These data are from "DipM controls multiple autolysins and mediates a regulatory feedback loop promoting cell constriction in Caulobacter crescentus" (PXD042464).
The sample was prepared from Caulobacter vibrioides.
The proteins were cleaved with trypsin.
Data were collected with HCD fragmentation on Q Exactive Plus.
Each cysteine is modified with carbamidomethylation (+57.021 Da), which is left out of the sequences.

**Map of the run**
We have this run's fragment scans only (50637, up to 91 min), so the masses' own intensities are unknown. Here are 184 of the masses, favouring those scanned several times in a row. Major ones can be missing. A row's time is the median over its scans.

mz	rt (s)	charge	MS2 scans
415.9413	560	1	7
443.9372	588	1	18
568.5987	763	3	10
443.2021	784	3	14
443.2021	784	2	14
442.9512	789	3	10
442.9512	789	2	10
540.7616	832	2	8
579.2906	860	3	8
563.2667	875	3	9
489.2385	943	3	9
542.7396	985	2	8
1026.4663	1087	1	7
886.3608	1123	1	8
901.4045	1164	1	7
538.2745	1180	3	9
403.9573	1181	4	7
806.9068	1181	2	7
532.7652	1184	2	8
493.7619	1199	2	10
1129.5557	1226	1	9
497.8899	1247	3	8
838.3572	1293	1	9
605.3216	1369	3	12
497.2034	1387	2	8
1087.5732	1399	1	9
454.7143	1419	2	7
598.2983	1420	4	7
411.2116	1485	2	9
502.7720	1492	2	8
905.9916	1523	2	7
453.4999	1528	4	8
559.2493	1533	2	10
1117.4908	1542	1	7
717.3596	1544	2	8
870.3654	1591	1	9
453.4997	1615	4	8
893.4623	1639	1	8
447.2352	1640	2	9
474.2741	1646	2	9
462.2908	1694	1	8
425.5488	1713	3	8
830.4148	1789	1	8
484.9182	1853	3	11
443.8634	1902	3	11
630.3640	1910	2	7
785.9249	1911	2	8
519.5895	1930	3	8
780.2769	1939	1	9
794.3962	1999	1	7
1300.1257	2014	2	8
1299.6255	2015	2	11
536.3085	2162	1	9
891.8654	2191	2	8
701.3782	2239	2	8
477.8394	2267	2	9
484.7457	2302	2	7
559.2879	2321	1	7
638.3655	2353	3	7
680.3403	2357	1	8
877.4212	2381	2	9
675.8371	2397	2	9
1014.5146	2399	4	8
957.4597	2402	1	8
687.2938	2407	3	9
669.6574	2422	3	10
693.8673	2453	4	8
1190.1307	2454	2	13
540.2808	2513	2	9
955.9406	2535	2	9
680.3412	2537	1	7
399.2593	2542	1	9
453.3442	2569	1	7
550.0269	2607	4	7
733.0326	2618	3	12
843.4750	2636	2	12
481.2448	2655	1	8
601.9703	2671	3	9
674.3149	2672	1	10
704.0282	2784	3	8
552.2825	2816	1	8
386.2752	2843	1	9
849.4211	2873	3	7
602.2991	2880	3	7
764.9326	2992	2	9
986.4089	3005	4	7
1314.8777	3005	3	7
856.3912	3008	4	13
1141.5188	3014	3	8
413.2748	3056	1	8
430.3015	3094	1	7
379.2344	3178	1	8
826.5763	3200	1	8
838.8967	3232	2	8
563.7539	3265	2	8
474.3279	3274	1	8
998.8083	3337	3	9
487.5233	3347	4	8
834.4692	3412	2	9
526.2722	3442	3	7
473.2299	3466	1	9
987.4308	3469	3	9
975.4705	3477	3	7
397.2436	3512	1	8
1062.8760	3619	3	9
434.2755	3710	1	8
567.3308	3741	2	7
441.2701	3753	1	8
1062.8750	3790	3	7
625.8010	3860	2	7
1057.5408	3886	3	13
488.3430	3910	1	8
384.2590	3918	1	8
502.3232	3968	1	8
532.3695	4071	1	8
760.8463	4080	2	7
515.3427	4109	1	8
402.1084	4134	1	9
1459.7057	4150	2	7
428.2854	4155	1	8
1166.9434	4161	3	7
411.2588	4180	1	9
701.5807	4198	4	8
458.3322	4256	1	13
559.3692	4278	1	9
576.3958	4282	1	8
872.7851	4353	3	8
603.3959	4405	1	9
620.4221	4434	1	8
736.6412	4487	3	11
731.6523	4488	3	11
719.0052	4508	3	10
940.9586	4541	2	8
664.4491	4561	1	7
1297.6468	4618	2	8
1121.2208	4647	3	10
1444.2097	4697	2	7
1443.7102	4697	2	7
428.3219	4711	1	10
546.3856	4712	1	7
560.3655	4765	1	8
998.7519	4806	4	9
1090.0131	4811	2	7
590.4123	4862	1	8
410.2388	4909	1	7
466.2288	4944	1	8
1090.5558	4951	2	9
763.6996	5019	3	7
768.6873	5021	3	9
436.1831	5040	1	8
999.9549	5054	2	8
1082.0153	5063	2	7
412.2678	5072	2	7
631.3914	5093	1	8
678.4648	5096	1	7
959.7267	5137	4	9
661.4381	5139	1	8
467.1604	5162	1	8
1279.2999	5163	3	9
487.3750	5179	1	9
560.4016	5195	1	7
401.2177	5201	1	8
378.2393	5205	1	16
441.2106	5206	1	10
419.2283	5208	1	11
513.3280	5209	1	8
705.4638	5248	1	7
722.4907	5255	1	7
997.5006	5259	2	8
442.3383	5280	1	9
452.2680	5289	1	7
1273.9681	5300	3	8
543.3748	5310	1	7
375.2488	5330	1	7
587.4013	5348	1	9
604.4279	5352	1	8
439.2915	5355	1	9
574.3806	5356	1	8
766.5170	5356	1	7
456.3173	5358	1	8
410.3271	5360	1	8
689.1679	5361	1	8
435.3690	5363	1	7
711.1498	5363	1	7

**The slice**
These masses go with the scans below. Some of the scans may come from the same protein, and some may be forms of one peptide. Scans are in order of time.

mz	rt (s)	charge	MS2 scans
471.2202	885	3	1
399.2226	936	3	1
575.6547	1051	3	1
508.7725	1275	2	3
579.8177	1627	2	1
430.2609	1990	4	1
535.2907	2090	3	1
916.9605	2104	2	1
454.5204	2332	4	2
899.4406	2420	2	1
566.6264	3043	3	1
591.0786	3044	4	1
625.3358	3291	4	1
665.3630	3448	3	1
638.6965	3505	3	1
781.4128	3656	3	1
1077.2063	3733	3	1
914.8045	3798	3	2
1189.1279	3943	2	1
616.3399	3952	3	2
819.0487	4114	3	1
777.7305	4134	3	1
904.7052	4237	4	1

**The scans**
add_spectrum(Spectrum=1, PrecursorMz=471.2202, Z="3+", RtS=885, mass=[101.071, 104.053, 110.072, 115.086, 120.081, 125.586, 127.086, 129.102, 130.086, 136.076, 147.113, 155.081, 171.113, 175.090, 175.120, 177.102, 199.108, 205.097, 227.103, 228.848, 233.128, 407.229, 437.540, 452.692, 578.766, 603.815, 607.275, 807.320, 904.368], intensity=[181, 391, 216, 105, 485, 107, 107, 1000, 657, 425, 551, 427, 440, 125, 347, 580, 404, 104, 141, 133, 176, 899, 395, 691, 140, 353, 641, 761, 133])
Fragment annotation: y1 +K = 147.113, y3 +PY = 407.229, y9++ = 578.766, y10++ +G = 607.275, y11+++ +P = 437.540, b2 +TP = 199.108, y1-H2O = 129.102, y1-NH3 = 130.086, a2 = 171.113, imm. Y = 136.076
Peptide: TPGAEYDRDPYK
ID confidence: 90%
From: Uncharacterized protein (CCNA_02565, A0A0H3CAU9)

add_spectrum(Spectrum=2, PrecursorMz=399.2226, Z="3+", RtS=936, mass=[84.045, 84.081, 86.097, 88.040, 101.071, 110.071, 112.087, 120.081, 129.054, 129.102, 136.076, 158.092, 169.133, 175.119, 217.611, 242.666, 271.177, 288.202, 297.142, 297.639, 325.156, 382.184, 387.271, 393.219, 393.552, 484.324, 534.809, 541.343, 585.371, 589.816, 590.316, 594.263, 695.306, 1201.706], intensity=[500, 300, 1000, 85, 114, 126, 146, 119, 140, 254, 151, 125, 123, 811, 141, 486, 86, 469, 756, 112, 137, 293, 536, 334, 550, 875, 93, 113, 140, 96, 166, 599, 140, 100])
Fragment annotation: y1 +R = 175.119, y2 +L = 288.202, y3 +V = 387.271, y4 +P = 484.324, y4++ = 242.666, y5 +T = 585.371, y1-NH3 = 158.092, y2-NH3 = 271.177, b3-NH3 = 382.184, b5-NH3 = 594.263, b5-H2O++ = 297.142, b6-NH3 = 695.306, a1 = 101.071, p-H2O+++ = 393.219, imm. Q-NH3 = 84.045, imm. L/I = 86.097, imm. D = 88.040, imm. R-NH3 = 112.087
Peptide: QNRPDTPVLR
ID confidence: 99%
From: Lipoyl synthase (lipA, B8GW82)

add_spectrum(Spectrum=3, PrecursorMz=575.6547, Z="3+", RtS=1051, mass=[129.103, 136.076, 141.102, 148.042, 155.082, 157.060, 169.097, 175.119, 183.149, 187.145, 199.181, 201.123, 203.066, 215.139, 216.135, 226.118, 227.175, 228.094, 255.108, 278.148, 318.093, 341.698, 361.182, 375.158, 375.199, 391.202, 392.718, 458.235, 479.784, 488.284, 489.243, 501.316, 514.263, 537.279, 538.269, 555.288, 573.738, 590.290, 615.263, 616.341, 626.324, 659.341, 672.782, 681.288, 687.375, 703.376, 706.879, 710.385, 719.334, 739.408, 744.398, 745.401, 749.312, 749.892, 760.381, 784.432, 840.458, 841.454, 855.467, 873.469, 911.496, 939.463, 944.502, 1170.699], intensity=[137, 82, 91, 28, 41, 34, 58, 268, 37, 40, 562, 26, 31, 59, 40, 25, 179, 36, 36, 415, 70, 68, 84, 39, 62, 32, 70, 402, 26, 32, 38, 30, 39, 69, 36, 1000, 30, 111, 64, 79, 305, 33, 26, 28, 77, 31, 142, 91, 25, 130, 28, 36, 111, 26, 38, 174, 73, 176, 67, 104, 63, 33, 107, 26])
Fragment annotation: y1 +R = 175.119, y3 +GE = 361.182, y4 +P = 458.235, y5 +P = 555.288, y5++ = 278.148, y6 +A = 626.324, y7 +L = 739.408, y8 +T = 840.458, y9 +A = 911.496, y14++ = 749.892, b2 +IL = 227.175, y5-H2O = 537.279, a2 = 199.181, int AP-CO = 141.102, int PG = 155.082, int AP = 169.097, int TL-CO = 187.145, int LS = 201.123, int TL = 215.139, int SK = 216.135
Peptide: ILSKDKEATLAPPGER
ID confidence: 99%
From: Outer membrane protein assembly factor BamD (bamD, Q9A6U9)
Probably co-isolated: HMTGHGQPENGTNVGPAQIAER [z=4] - y3 = 375.199, y4 = 488.284, y5 = 616.341, y6 = 687.375, b7 = 749.312, y7 = 784.432, y8 = 841.454

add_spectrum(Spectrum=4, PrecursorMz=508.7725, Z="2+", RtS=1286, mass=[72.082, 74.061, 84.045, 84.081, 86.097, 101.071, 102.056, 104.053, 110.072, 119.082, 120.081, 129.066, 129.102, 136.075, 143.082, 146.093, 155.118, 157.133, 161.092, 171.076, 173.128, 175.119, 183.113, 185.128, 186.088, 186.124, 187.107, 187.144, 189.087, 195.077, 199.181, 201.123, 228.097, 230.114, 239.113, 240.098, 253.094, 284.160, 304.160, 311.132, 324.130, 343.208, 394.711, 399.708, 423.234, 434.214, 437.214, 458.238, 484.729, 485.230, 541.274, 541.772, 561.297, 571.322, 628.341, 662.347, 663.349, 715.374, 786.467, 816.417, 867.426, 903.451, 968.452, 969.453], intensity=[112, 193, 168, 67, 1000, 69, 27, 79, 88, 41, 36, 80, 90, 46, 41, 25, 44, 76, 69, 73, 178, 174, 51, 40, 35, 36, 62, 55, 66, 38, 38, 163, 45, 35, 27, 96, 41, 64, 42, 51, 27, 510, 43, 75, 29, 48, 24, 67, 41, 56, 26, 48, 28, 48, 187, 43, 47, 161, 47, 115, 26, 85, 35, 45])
Fragment annotation: y1 +R = 175.119, y2 +E = 304.160, y7 = 816.417, y8 +S = 903.451, b2 +IS = 201.123, y7-H2O++ = 399.708, b2-H2O = 183.113, a2 = 173.128, imm. V = 72.082, imm. E-H2O = 84.045, imm. L/I = 86.097, imm. E = 102.056
Peptide: ISNVDLAER
ID confidence: 40%
From: AsnC-family transcriptional regulator (CCNA_02618, A0A0H3C9J5), if the peptide is right

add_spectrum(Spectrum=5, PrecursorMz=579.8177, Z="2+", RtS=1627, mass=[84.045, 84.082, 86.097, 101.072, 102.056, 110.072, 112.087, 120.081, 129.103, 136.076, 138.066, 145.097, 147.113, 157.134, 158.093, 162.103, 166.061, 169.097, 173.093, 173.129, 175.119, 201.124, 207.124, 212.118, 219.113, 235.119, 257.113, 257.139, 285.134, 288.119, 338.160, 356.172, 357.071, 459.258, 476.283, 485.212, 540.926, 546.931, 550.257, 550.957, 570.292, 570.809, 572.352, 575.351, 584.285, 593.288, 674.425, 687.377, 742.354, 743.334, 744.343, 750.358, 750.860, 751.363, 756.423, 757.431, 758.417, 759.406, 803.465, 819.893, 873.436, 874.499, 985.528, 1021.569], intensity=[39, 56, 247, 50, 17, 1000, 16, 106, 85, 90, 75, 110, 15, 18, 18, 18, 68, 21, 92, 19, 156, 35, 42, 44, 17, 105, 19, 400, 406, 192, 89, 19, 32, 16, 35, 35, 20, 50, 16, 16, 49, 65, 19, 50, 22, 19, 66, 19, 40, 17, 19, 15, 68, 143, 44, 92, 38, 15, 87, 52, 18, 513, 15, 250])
Fragment annotation: y1 +R = 175.119, y4 +TSI = 476.283, y5 +V = 575.351, y6 +V = 674.425, y7 +E = 803.465, y8 +A = 874.499, y9 +F = 1021.569, b2 +HF = 285.134, b3 +A = 356.172, b4 +E = 485.212, b5 +V = 584.285, y1-NH3 = 158.093, y4-NH3 = 459.258, b3-H2O = 338.160, a2 = 257.139, p-H2O++ = 570.809, int VT-CO = 173.129, int VT = 201.124, int FA = 219.113, imm. E-H2O = 84.045, imm. L/I = 86.097, imm. E = 102.056, imm. H = 110.072, imm. R-NH3 = 112.087, imm. F = 120.081
Peptide: HFAEVVTSIR
ID confidence: 99%
From: Lipoyl synthase (lipA, B8GW82)

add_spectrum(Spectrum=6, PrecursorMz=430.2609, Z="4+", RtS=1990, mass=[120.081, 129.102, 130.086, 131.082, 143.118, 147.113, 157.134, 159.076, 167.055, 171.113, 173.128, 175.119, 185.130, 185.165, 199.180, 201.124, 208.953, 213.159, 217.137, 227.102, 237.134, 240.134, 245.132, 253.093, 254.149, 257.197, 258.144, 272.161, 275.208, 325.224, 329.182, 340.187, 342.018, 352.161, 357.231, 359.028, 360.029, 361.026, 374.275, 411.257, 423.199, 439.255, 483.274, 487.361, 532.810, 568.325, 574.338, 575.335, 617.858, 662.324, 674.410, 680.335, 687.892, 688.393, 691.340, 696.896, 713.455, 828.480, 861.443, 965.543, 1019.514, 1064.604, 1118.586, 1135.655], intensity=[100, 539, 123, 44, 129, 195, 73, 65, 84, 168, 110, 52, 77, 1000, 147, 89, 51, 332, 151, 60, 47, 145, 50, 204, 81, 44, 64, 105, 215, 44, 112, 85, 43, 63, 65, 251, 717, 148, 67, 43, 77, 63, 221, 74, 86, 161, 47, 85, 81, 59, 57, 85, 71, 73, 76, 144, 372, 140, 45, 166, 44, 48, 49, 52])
Fragment annotation: y1 +K = 147.113, y2 +K = 275.208, y3 +V = 374.275, y4 +L = 487.361, y6 +PE = 713.455, y6++ = 357.231, y7 +D = 828.480, y8 +H = 965.543, y8++ = 483.274, y9 +V = 1064.604, y9++ = 532.810, y10 +A = 1135.655, y10++ = 568.325, y11++ +V = 617.858, y13++ +GT = 696.896, b2 +VI = 213.159, y1-H2O = 129.102, y1-NH3 = 130.086, y2-H2O = 257.197, y13-H2O++ = 687.892, a2 = 185.165, int GT-CO = 131.082, int LG-CO = 143.118, int GT = 159.076, int LG = 171.113, int TV-CO = 173.128, int TV = 201.124, int PE = 227.102, int VH = 237.134, int GTV-H2O = 240.134, int HD = 253.093, int LGT-H2O = 254.149, int GTV = 258.144, int LGT = 272.161, int GTVA = 329.182, int PEL = 340.187, int VHD = 352.161, int AVHD = 423.199, int PELV = 439.255, y13-H2O++ iso1 = 688.393
Peptide: VILGTVAVHDPELVKK
ID confidence: 99%
From: 1-(5-phosphoribosyl)-5-[(5-phosphoribosylamino)methylideneamino] imidazole-4-carboxamide isomerase (hisA, Q9A230)

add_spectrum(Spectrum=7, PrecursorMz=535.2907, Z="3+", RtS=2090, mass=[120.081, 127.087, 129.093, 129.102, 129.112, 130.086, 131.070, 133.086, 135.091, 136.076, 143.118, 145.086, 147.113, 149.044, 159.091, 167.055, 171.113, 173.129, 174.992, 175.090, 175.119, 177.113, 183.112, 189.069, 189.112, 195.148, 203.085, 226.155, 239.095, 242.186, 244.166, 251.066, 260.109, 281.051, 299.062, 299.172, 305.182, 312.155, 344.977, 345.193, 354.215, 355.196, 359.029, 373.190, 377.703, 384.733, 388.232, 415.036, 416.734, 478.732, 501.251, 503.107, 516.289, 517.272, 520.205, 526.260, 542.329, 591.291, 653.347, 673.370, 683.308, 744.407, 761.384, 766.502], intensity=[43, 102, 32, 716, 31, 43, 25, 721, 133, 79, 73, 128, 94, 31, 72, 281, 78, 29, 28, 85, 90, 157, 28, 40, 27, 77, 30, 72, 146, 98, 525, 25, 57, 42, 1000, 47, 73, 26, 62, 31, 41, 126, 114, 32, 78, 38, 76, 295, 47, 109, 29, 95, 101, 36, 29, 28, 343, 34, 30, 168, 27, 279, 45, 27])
Fragment annotation: y1 +K = 147.113, y2 +P = 244.166, y5 +GLQ = 542.329, y6 +M = 673.370, y7 +A = 744.407, b2 +LK = 242.186, b7 = 761.384, y1-H2O = 129.102, y1-NH3 = 130.086, y2-H2O = 226.155, y3-H2O = 354.215, y3-NH3 = 355.196, int GLQ = 299.172, int AMGL = 373.190
Peptide: LKLSDM(+15.99)GVAMGLQPK
ID confidence: 99%
From: Nonspecific lipid-transfer protein (CCNA_02337, A0A0H3CBU0)

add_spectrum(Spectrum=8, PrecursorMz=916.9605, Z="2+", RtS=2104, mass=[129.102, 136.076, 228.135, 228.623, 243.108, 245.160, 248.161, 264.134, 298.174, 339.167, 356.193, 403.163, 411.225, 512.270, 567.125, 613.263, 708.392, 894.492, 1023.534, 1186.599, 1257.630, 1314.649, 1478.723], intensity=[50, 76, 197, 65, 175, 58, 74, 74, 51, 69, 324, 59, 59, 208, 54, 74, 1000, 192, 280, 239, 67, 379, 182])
Fragment annotation: y2 +TK = 248.161, y3 +Y = 411.225, y4 +T = 512.270, y6 +PV = 708.392, y8 +SV = 894.492, y9 +E = 1023.534, y10 +Y = 1186.599, y11 +A = 1257.630, y12 +G = 1314.649, b2 +LN = 228.135, b3 +Q = 356.193, y1-H2O = 129.102, b3-NH3 = 339.167, int NQ = 243.108, int PVT = 298.174, imm. Y = 136.076
Peptide: LNQYGAYESVPVTYTK
ID confidence: 99%
From: Regulatory protein FlaEY (flaEY, P15345)

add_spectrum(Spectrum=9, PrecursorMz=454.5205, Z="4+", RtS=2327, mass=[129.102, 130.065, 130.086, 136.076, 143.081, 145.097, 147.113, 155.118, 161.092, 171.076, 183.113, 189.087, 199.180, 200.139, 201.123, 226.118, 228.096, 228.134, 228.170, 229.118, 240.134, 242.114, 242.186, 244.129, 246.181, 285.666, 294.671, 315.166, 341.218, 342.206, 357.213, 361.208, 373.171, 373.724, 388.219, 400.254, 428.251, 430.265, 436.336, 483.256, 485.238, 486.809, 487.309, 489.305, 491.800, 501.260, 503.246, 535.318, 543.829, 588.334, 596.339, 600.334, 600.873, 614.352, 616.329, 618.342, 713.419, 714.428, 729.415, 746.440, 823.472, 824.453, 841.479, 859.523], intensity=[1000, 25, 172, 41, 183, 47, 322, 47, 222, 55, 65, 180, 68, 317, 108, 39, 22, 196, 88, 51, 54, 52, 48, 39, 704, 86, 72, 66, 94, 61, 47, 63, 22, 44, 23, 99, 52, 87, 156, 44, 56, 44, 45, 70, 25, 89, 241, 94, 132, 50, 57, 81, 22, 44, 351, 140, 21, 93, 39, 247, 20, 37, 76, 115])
Fragment annotation: b8 = 859.523, b8++ = 430.265, b9++ +I = 486.809, b10++ +N = 543.829, b10-NH3++ = 535.318, b9++ iso1 = 487.309
Peptide: (+42.01)-RPKPVAAPINALADLAR
ID confidence: 40%
From: WecE-family pyridoxal phosphate-dependent enzyme (CCNA_03291, A0A0H3CCR7), if the peptide is right

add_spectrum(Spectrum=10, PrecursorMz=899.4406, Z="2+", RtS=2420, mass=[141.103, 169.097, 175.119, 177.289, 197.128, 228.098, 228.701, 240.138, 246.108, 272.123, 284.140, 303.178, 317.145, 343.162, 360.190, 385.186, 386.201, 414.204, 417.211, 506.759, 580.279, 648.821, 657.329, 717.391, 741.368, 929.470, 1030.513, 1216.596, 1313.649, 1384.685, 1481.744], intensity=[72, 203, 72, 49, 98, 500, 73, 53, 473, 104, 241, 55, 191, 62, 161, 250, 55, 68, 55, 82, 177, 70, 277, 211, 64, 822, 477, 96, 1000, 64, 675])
Fragment annotation: y1 +R = 175.119, y3 +AG = 303.178, y7 = 717.391, y9 +PD = 929.470, y10 +T = 1030.513, y11 +W = 1216.596, y12 +P = 1313.649, y12++ = 657.329, y13 +A = 1384.685, y14 +P = 1481.744, y14++ = 741.368, b3 +SSA = 246.108, b4 +A = 317.145, b5 +P = 414.204, y10-H2O++ = 506.759, y12-NH3++ = 648.821, b3-H2O = 228.098, a5 = 386.201, int AP-CO = 141.103, int AP = 169.097, int PW = 284.140, int PWT = 385.186
Peptide: SSAAPAPWTPDATEIAGR
ID confidence: 99%
From: Amidase family protein (CCNA_01384, A0A0H3C7T1)

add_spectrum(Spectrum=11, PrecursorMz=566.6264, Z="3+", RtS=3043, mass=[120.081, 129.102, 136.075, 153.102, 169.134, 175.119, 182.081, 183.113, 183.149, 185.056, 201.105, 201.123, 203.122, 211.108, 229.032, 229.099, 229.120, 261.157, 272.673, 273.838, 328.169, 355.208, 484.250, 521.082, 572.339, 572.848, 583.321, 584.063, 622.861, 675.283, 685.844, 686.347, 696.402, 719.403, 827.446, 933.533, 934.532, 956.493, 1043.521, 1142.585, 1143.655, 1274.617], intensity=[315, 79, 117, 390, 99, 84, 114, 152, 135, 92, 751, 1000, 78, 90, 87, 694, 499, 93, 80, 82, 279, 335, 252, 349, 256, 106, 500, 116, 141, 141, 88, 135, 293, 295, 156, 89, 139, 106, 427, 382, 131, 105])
Fragment annotation: y3 +HAK = 355.208, y4 +E = 484.250, y5 +V = 583.321, y6 +I = 696.402, y7 +M = 827.446, y8 +E = 956.493, y9 +S = 1043.521, y10 +V = 1142.585, y12++ +PM = 685.844, b2 +EV = 229.120, y1-H2O = 129.102, b2-H2O = 211.108, a2 = 201.123, int PM-CO = 201.105, int PM = 229.099, int VPM = 328.169, int PMVSEM = 675.283, y12++ iso1 = 686.347
Peptide: EVVPMVSEMIVEHAK
ID confidence: 99%
From: 3-oxoacyl-(Acyl-carrier-protein) synthase III (CCNA_01509, A0A0H3C9K7)

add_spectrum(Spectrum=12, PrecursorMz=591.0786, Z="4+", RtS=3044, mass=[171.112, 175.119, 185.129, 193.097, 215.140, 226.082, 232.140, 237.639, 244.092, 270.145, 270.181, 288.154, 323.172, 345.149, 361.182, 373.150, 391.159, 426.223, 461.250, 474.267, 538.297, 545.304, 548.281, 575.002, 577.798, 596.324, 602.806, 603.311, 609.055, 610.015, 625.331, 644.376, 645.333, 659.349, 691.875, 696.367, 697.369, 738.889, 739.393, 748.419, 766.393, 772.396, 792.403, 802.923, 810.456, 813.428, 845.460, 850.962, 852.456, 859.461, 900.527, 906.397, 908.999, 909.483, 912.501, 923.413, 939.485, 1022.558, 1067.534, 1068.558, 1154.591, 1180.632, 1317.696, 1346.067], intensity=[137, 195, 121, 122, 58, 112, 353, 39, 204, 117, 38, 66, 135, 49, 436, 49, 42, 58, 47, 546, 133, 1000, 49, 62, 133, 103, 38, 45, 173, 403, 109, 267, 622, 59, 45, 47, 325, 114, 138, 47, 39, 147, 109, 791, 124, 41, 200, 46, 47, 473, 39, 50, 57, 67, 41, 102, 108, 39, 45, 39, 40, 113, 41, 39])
Fragment annotation: y1 +R = 175.119, y2 +G = 232.140, y3 +E = 361.182, y4 +L = 474.267, y4++ = 237.639, y5 +A = 545.304, y6 +V = 644.376, y13++ = 691.875, y14++ +L = 748.419, y18++ = 912.501, b3 +SSL = 288.154, b5 +LH = 538.297, b6 +S = 625.331, b7 +A = 696.367, b14++ = 738.889, b16++ +AG = 802.923, b17++ +L = 859.461, b18++ +V = 908.999, b3-H2O = 270.145, int GL = 171.112, int AL = 185.129, int GLV = 270.181, b14++ iso1 = 739.393
Peptide: SSLLHSAGLLERPDAGLVALEGR
ID confidence: 99%
From: Lipoprotein-releasing system ATP-binding protein LolD 2 (lolD2, Q9A6Z7)
Probably co-isolated: ENFFPPFER [z=2] - b2 = 244.092, b3 = 391.159, y4 = 548.281, y5 = 645.333, y6 = 792.403

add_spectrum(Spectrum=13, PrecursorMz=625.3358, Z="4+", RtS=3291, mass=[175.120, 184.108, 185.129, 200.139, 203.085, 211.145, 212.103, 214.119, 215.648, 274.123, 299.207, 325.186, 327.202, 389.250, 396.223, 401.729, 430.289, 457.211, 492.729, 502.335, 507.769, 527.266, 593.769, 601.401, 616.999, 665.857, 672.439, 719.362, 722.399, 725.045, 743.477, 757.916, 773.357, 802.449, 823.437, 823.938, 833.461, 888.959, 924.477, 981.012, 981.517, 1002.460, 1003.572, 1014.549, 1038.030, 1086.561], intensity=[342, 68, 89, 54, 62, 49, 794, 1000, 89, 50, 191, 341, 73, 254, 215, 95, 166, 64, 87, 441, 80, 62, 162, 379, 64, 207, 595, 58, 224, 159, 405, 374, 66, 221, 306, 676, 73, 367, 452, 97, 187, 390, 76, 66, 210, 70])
Fragment annotation: y1 +R = 175.120, y3 +VR = 430.289, y3++ = 215.648, y7 = 802.449, y7++ = 401.729, y9++ +PD = 507.769, y12++ +STK = 665.857, y13++ +L = 722.399, y14++ +A = 757.916, y15++ +M = 823.437, y16++ +M = 888.959, y17++ +A = 924.477, y18++ +I = 981.012, y19++ +N = 1038.030, y20++ +P = 1086.561, b3 +AAA = 214.119, b4 +L = 327.202, a4 = 299.207, int PN-CO = 184.108, int AL = 185.129, int AM = 203.085, int LP = 211.145, int PN = 212.103, int LPN = 325.186, int ALPN = 396.223, int PNIAM = 527.266, y18++ iso1 = 981.517
Peptide: AAALPNIAMMALSTKPDGTVDVRR
ID confidence: 99%
From: DUF4440 domain-containing protein (CCNA_00121, A0A0H3C2T4)

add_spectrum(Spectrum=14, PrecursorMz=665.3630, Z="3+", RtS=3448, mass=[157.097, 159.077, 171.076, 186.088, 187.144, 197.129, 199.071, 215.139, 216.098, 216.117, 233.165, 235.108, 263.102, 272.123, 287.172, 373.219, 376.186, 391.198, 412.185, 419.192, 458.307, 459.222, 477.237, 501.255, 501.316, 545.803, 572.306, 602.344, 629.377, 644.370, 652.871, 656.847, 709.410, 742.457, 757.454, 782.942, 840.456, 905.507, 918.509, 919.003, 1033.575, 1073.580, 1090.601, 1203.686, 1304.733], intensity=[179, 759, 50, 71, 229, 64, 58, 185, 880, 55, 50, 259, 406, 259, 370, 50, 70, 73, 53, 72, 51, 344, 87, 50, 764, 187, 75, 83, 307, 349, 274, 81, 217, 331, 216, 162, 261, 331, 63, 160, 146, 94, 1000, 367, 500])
Fragment annotation: y4 = 501.316, y5 +Q = 629.377, y6 +L = 742.457, y7 +Y = 905.507, y8 +Q = 1033.575, y9 +G = 1090.601, y9++ = 545.803, y10 +I = 1203.686, y10++ = 602.344, y11 +T = 1304.733, y11++ = 652.871, y12++ +I = 709.410, y13++ +F = 782.942, y14++ +D = 840.456, y16++ +GV = 918.509, b2 +SA = 159.077, b3 +G = 216.098, y9-NH3 = 1073.580, b5-H2O = 412.185, int GV = 157.097, int GQ = 186.088, int IT-CO = 187.144, int IT-H2O = 197.129, int IT = 215.139, int DF-CO = 235.108, int DF = 263.102, int GVD = 272.123, int DFI = 376.186, int GVDF = 419.192, int DFIT = 477.237
Peptide: SAGVDFITIGQYLQPTRK
ID confidence: 99%
From: Lipoyl synthase (lipA, B8GW82)

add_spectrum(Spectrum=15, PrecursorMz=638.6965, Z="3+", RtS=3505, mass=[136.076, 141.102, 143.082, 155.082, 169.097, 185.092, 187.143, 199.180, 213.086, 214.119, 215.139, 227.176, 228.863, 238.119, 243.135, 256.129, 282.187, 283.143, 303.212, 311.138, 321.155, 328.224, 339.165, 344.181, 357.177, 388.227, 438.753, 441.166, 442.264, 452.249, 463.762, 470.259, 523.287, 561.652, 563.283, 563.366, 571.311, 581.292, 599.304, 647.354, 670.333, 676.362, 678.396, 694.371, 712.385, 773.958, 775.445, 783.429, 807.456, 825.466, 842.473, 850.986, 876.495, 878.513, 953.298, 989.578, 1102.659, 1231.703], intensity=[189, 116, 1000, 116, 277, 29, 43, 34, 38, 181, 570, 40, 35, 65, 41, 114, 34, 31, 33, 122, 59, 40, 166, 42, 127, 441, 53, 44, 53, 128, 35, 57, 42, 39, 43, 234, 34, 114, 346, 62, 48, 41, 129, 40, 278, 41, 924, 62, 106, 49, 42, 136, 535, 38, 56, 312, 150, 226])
Fragment annotation: y2 +RK = 303.212, y4 +FL = 563.366, y4++ = 282.187, y5 +D = 678.396, y6 +P = 775.445, y6++ = 388.227, y7 +T = 876.495, y7++ = 438.753, y8 +L = 989.578, y9 +I = 1102.659, y10 +E = 1231.703, y15++ = 850.986, b2 +AA = 143.082, b3 +A = 214.119, y15-NH3++ = 842.473, int AP-CO = 141.102, int PG = 155.082, int AP = 169.097, int PD-CO = 185.092, int TI-CO = 187.143, int IL-CO = 199.180, int PD = 213.086, int TI = 215.139, int IL = 227.176, int PGT-H2O = 238.119, int IE = 243.135, int PGT = 256.129, int ILT = 328.224, int TIE = 344.181, int PGTT = 357.177, int PGTTI = 470.259, int PGTTIE = 599.304
Peptide: AAAPGTTIEILTPDFLRK
ID confidence: 99%
From: Lipoyl synthase (lipA, B8GW82)

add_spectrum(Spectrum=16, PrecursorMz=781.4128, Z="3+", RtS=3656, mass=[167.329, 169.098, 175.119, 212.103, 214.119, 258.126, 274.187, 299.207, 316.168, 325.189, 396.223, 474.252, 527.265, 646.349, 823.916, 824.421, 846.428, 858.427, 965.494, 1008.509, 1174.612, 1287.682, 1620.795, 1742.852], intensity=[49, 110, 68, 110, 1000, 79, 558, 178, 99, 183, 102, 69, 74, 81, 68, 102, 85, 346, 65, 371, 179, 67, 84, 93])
Compared with scan 13, the neutral mass is about 156.10 Da lighter. The peaks in common include that scan's b3 and y1. Moved by the same mass, divided by the ion's charge: scan 13's y3 to 274.187 (y2 here), y7 to 646.349 (y6 here), y17++ to 846.428 (y16++ here), y20++ to 1008.509 (y19++ here).
Fragment annotation: y1 +R = 175.119, y2 +V = 274.187, y6 = 646.349, y8 +PD = 858.427, y11 +STK = 1174.612, y12 +L = 1287.682, y15 +MMA = 1620.795, y16++ +A = 846.428, y19++ +PNI = 1008.509, b3 +AAA = 214.119, int PN = 212.103, int IAM = 316.168, int LPN = 325.189, int ALPN = 396.223, int PNIAM = 527.265
Peptide: AAALPNIAMMALSTKPDGTVDVR
ID confidence: 90%
From: DUF4440 domain-containing protein (CCNA_00121, A0A0H3C2T4)

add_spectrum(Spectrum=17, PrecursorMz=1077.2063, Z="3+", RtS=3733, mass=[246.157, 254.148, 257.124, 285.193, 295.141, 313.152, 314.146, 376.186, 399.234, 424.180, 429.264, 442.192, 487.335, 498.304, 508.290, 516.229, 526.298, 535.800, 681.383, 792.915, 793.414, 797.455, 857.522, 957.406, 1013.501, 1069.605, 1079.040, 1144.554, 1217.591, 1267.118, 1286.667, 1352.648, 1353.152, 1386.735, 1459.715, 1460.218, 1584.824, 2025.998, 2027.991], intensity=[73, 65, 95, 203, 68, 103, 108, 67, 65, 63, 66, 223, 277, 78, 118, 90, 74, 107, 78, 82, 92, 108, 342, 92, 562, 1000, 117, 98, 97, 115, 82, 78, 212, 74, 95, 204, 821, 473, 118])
Fragment annotation: y2 +AR = 246.157, y4 +KL = 487.335, y8 = 857.522, y8++ = 429.264, y10 +PD = 1069.605, y13 +TTD = 1386.735, y15 +PT = 1584.824, y15++ = 792.915, y19 = 2025.998, y19++ = 1013.501, y20++ +M = 1079.040, y25++ = 1352.648, b7 = 526.298, b10 +TAV = 797.455, b7-H2O = 508.290, b21-H2O = 2027.991, a7 = 498.304, int PNT-H2O = 295.141, int PNT = 313.152, int VFE = 376.186, int PNTE = 442.192, int PTTTD = 516.229, y15++ iso1 = 793.414, y25++ iso1 = 1353.152
Peptide: GAALGGVTAVFEMPNTEPTTTDPDALADKLAR
ID confidence: 90%
From: Dihydroorotase (CCNA_00392, A0A0H3C5S1)

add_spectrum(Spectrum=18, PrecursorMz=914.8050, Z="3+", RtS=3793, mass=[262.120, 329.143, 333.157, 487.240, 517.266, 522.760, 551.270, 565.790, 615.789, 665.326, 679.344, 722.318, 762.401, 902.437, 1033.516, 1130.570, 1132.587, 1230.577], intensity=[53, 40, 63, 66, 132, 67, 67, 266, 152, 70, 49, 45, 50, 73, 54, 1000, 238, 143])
Fragment annotation: y6 = 762.401, y9 +PSS = 1033.516, y9++ = 517.266, y10 +P = 1130.570, y10++ = 565.790, b2 +FN = 262.120, b3 +A = 333.157, b9 = 902.437, b13 = 1230.577, int AAGE = 329.143
Peptide: FNAANAEAIAAGEVVALPPSSPEFIEK
ID confidence: 90%
From: 3-oxoacyl-(Acyl-carrier-protein) synthase III (CCNA_01509, A0A0H3C9K7)

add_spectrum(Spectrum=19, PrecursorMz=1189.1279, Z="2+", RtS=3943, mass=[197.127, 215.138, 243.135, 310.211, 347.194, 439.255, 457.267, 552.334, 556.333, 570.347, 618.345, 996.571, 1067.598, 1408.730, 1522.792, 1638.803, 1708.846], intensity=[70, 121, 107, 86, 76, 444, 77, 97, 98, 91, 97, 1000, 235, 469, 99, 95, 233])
Fragment annotation: y3 +AEK = 347.194, y6 +SAL = 618.345, y10 = 996.571, y11 +A = 1067.598, y14 +PED = 1408.730, y15 +N = 1522.792, y17 +AD = 1708.846, b2 +EI = 243.135, b4 +LT = 457.267, b5 +L = 570.347, b4-H2O = 439.255, b5-H2O = 552.334, a2 = 215.138
Peptide: EILTLVADNPEDAPPALSALAEK
ID confidence: 90%
From: Uncharacterized protein (CCNA_02565, A0A0H3CAU9)

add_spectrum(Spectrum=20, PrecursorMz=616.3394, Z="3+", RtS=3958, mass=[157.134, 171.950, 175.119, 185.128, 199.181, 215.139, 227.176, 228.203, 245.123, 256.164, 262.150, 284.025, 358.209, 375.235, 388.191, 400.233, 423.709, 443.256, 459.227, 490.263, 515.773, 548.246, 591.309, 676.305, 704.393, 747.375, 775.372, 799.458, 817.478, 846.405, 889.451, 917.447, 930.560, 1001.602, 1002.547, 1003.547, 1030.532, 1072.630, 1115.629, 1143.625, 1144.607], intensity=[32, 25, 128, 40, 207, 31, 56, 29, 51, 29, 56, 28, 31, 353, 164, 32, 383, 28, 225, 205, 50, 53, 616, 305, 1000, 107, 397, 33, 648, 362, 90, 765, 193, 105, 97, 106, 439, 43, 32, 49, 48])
Fragment annotation: y1 +R = 175.119, y2 +S = 262.150, y3 +I = 375.235, y4 +D = 490.263, y5 +T = 591.309, y6 +I = 704.393, y7 +I = 817.478, y8 +L = 930.560, y9 +A = 1001.602, y10 +A = 1072.630, b4 = 548.246, b6 +AG = 676.305, b7 +V = 775.372, b7++ = 388.191, b8 +A = 846.405, b8++ = 423.709, b9 +A = 917.447, b9++ = 459.227, b10 +L = 1030.532, b10++ = 515.773, b11 +I = 1143.625, y2-NH3 = 245.123, y3-NH3 = 358.209, y7-H2O++ = 400.233, a7 = 747.375, a9 = 889.451, int AL-CO = 157.134, int AL = 185.128, int LI-CO = 199.181, int IT = 215.139, int LI = 227.176, int AAL = 256.164
Peptide: RFEDAGVAALIITDISR
ID confidence: 99%
From: 1-(5-phosphoribosyl)-5-[(5-phosphoribosylamino)methylideneamino] imidazole-4-carboxamide isomerase (hisA, Q9A230)

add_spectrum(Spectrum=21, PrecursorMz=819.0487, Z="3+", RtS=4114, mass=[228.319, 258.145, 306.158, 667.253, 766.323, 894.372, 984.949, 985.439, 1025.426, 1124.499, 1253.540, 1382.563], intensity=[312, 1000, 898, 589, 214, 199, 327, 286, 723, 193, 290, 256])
Fragment annotation: y2 +MR = 306.158, y5 +MDD = 667.253, y6 +V = 766.323, y7 +Q = 894.372, y8 +M = 1025.426, y9 +V = 1124.499, y10 +E = 1253.540, y11 +E = 1382.563, b3 +SGL = 258.145
Peptide: SGLMVGLGETKEEVMQVMDDMR
ID confidence: 90%
From: Lipoyl synthase (lipA, B8GW82)

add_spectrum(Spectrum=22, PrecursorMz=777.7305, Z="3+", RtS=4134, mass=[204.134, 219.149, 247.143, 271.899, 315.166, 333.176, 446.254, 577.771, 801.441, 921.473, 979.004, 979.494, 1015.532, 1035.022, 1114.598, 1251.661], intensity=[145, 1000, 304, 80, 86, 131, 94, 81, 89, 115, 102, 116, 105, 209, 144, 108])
Fragment annotation: y2 +GK = 204.134, y3 +E = 333.176, y4 +I = 446.254, y8 = 801.441, y10 +VD = 1015.532, y11 +V = 1114.598, y12 +H = 1251.661, y17++ = 921.473, y18++ +D = 979.004, b2 +FV = 247.143, y3-H2O = 315.166, a2 = 219.149
Peptide: FVQDGFSWLHVVDLNGAIEGK
ID confidence: 99%
From: 1-(5-phosphoribosyl)-5-[(5-phosphoribosylamino)methylideneamino] imidazole-4-carboxamide isomerase (hisA, Q9A230)

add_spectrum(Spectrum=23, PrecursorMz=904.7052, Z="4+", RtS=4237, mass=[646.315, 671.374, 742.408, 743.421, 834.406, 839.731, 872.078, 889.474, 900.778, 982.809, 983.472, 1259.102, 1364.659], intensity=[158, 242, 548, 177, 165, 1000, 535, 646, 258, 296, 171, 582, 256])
Fragment annotation: nothing assigned
Peptide: no confident match

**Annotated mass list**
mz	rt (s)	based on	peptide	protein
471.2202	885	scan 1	TPGAEYDRDPYK	Uncharacterized protein (A0A0H3CAU9)
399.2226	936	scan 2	QNRPDTPVLR	lipA
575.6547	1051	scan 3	ILSKDKEATLAPPGER	bamD
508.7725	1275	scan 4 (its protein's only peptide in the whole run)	ISNVDLAER (only a guess)	AsnC-family transcriptional regulator (A0A0H3C9J5), if the peptide is right (rests on one peptide)
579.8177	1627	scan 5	HFAEVVTSIR	lipA
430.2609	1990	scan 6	VILGTVAVHDPELVKK	hisA
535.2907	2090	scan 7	LKLSDM(+15.99)GVAMGLQPK	Nonspecific lipid-transfer protein (A0A0H3CBU0)
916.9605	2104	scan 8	LNQYGAYESVPVTYTK	flaEY
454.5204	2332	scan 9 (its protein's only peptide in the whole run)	(+42.01)-RPKPVAAPINALADLAR (only a guess)	WecE-family pyridoxal phosphate-dependent enzyme (A0A0H3CCR7), if the peptide is right (rests on one peptide)
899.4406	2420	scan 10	SSAAPAPWTPDATEIAGR	Amidase family protein (A0A0H3C7T1)
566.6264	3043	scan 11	EVVPMVSEMIVEHAK	3-oxoacyl-(Acyl-carrier-protein) synthase III (A0A0H3C9K7)
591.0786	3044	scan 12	SSLLHSAGLLERPDAGLVALEGR	lolD2
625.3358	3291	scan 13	AAALPNIAMMALSTKPDGTVDVRR	DUF4440 domain-containing protein (A0A0H3C2T4)
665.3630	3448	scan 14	SAGVDFITIGQYLQPTRK	lipA
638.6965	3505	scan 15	AAAPGTTIEILTPDFLRK	lipA
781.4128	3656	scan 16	AAALPNIAMMALSTKPDGTVDVR	DUF4440 domain-containing protein (A0A0H3C2T4)
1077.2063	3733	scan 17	GAALGGVTAVFEMPNTEPTTTDPDALADKLAR	Dihydroorotase (A0A0H3C5S1)
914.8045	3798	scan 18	FNAANAEAIAAGEVVALPPSSPEFIEK	3-oxoacyl-(Acyl-carrier-protein) synthase III (A0A0H3C9K7)
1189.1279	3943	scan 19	EILTLVADNPEDAPPALSALAEK	Uncharacterized protein (A0A0H3CAU9)
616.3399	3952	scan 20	RFEDAGVAALIITDISR	hisA
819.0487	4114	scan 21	SGLMVGLGETKEEVMQVMDDMR	lipA
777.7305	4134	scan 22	FVQDGFSWLHVVDLNGAIEGK	hisA
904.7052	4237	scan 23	not assigned	-

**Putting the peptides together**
- Scans 1 and 19: 2 peptides of Uncharacterized protein (CCNA_02565, A0A0H3CAU9). These scans cover residues 111-122 and 142-164 of its 183 residues.
- Scans 2, 5, 14, 15 and 21: 5 peptides of Lipoyl synthase (lipA, B8GW82). These scans cover residues 24-33, 144-171 and 227-266 of its 325 residues.
- Scans 6, 20 and 22: 3 peptides of 1-(5-phosphoribosyl)-5-[(5-phosphoribosylamino)methylideneamino] imidazole-4-carboxamide isomerase (hisA, Q9A230). These scans cover residues 39-59, 100-115 and 154-170 of its 241 residues.
- Scans 11 and 18: 2 peptides of 3-oxoacyl-(Acyl-carrier-protein) synthase III (CCNA_01509, A0A0H3C9K7). These scans cover residues 34-60 and 267-281 of its 371 residues.
- Scans 13 and 16: 2 peptides of DUF4440 domain-containing protein (CCNA_00121, A0A0H3C2T4). These scans cover residues 47-70 of its 152 residues.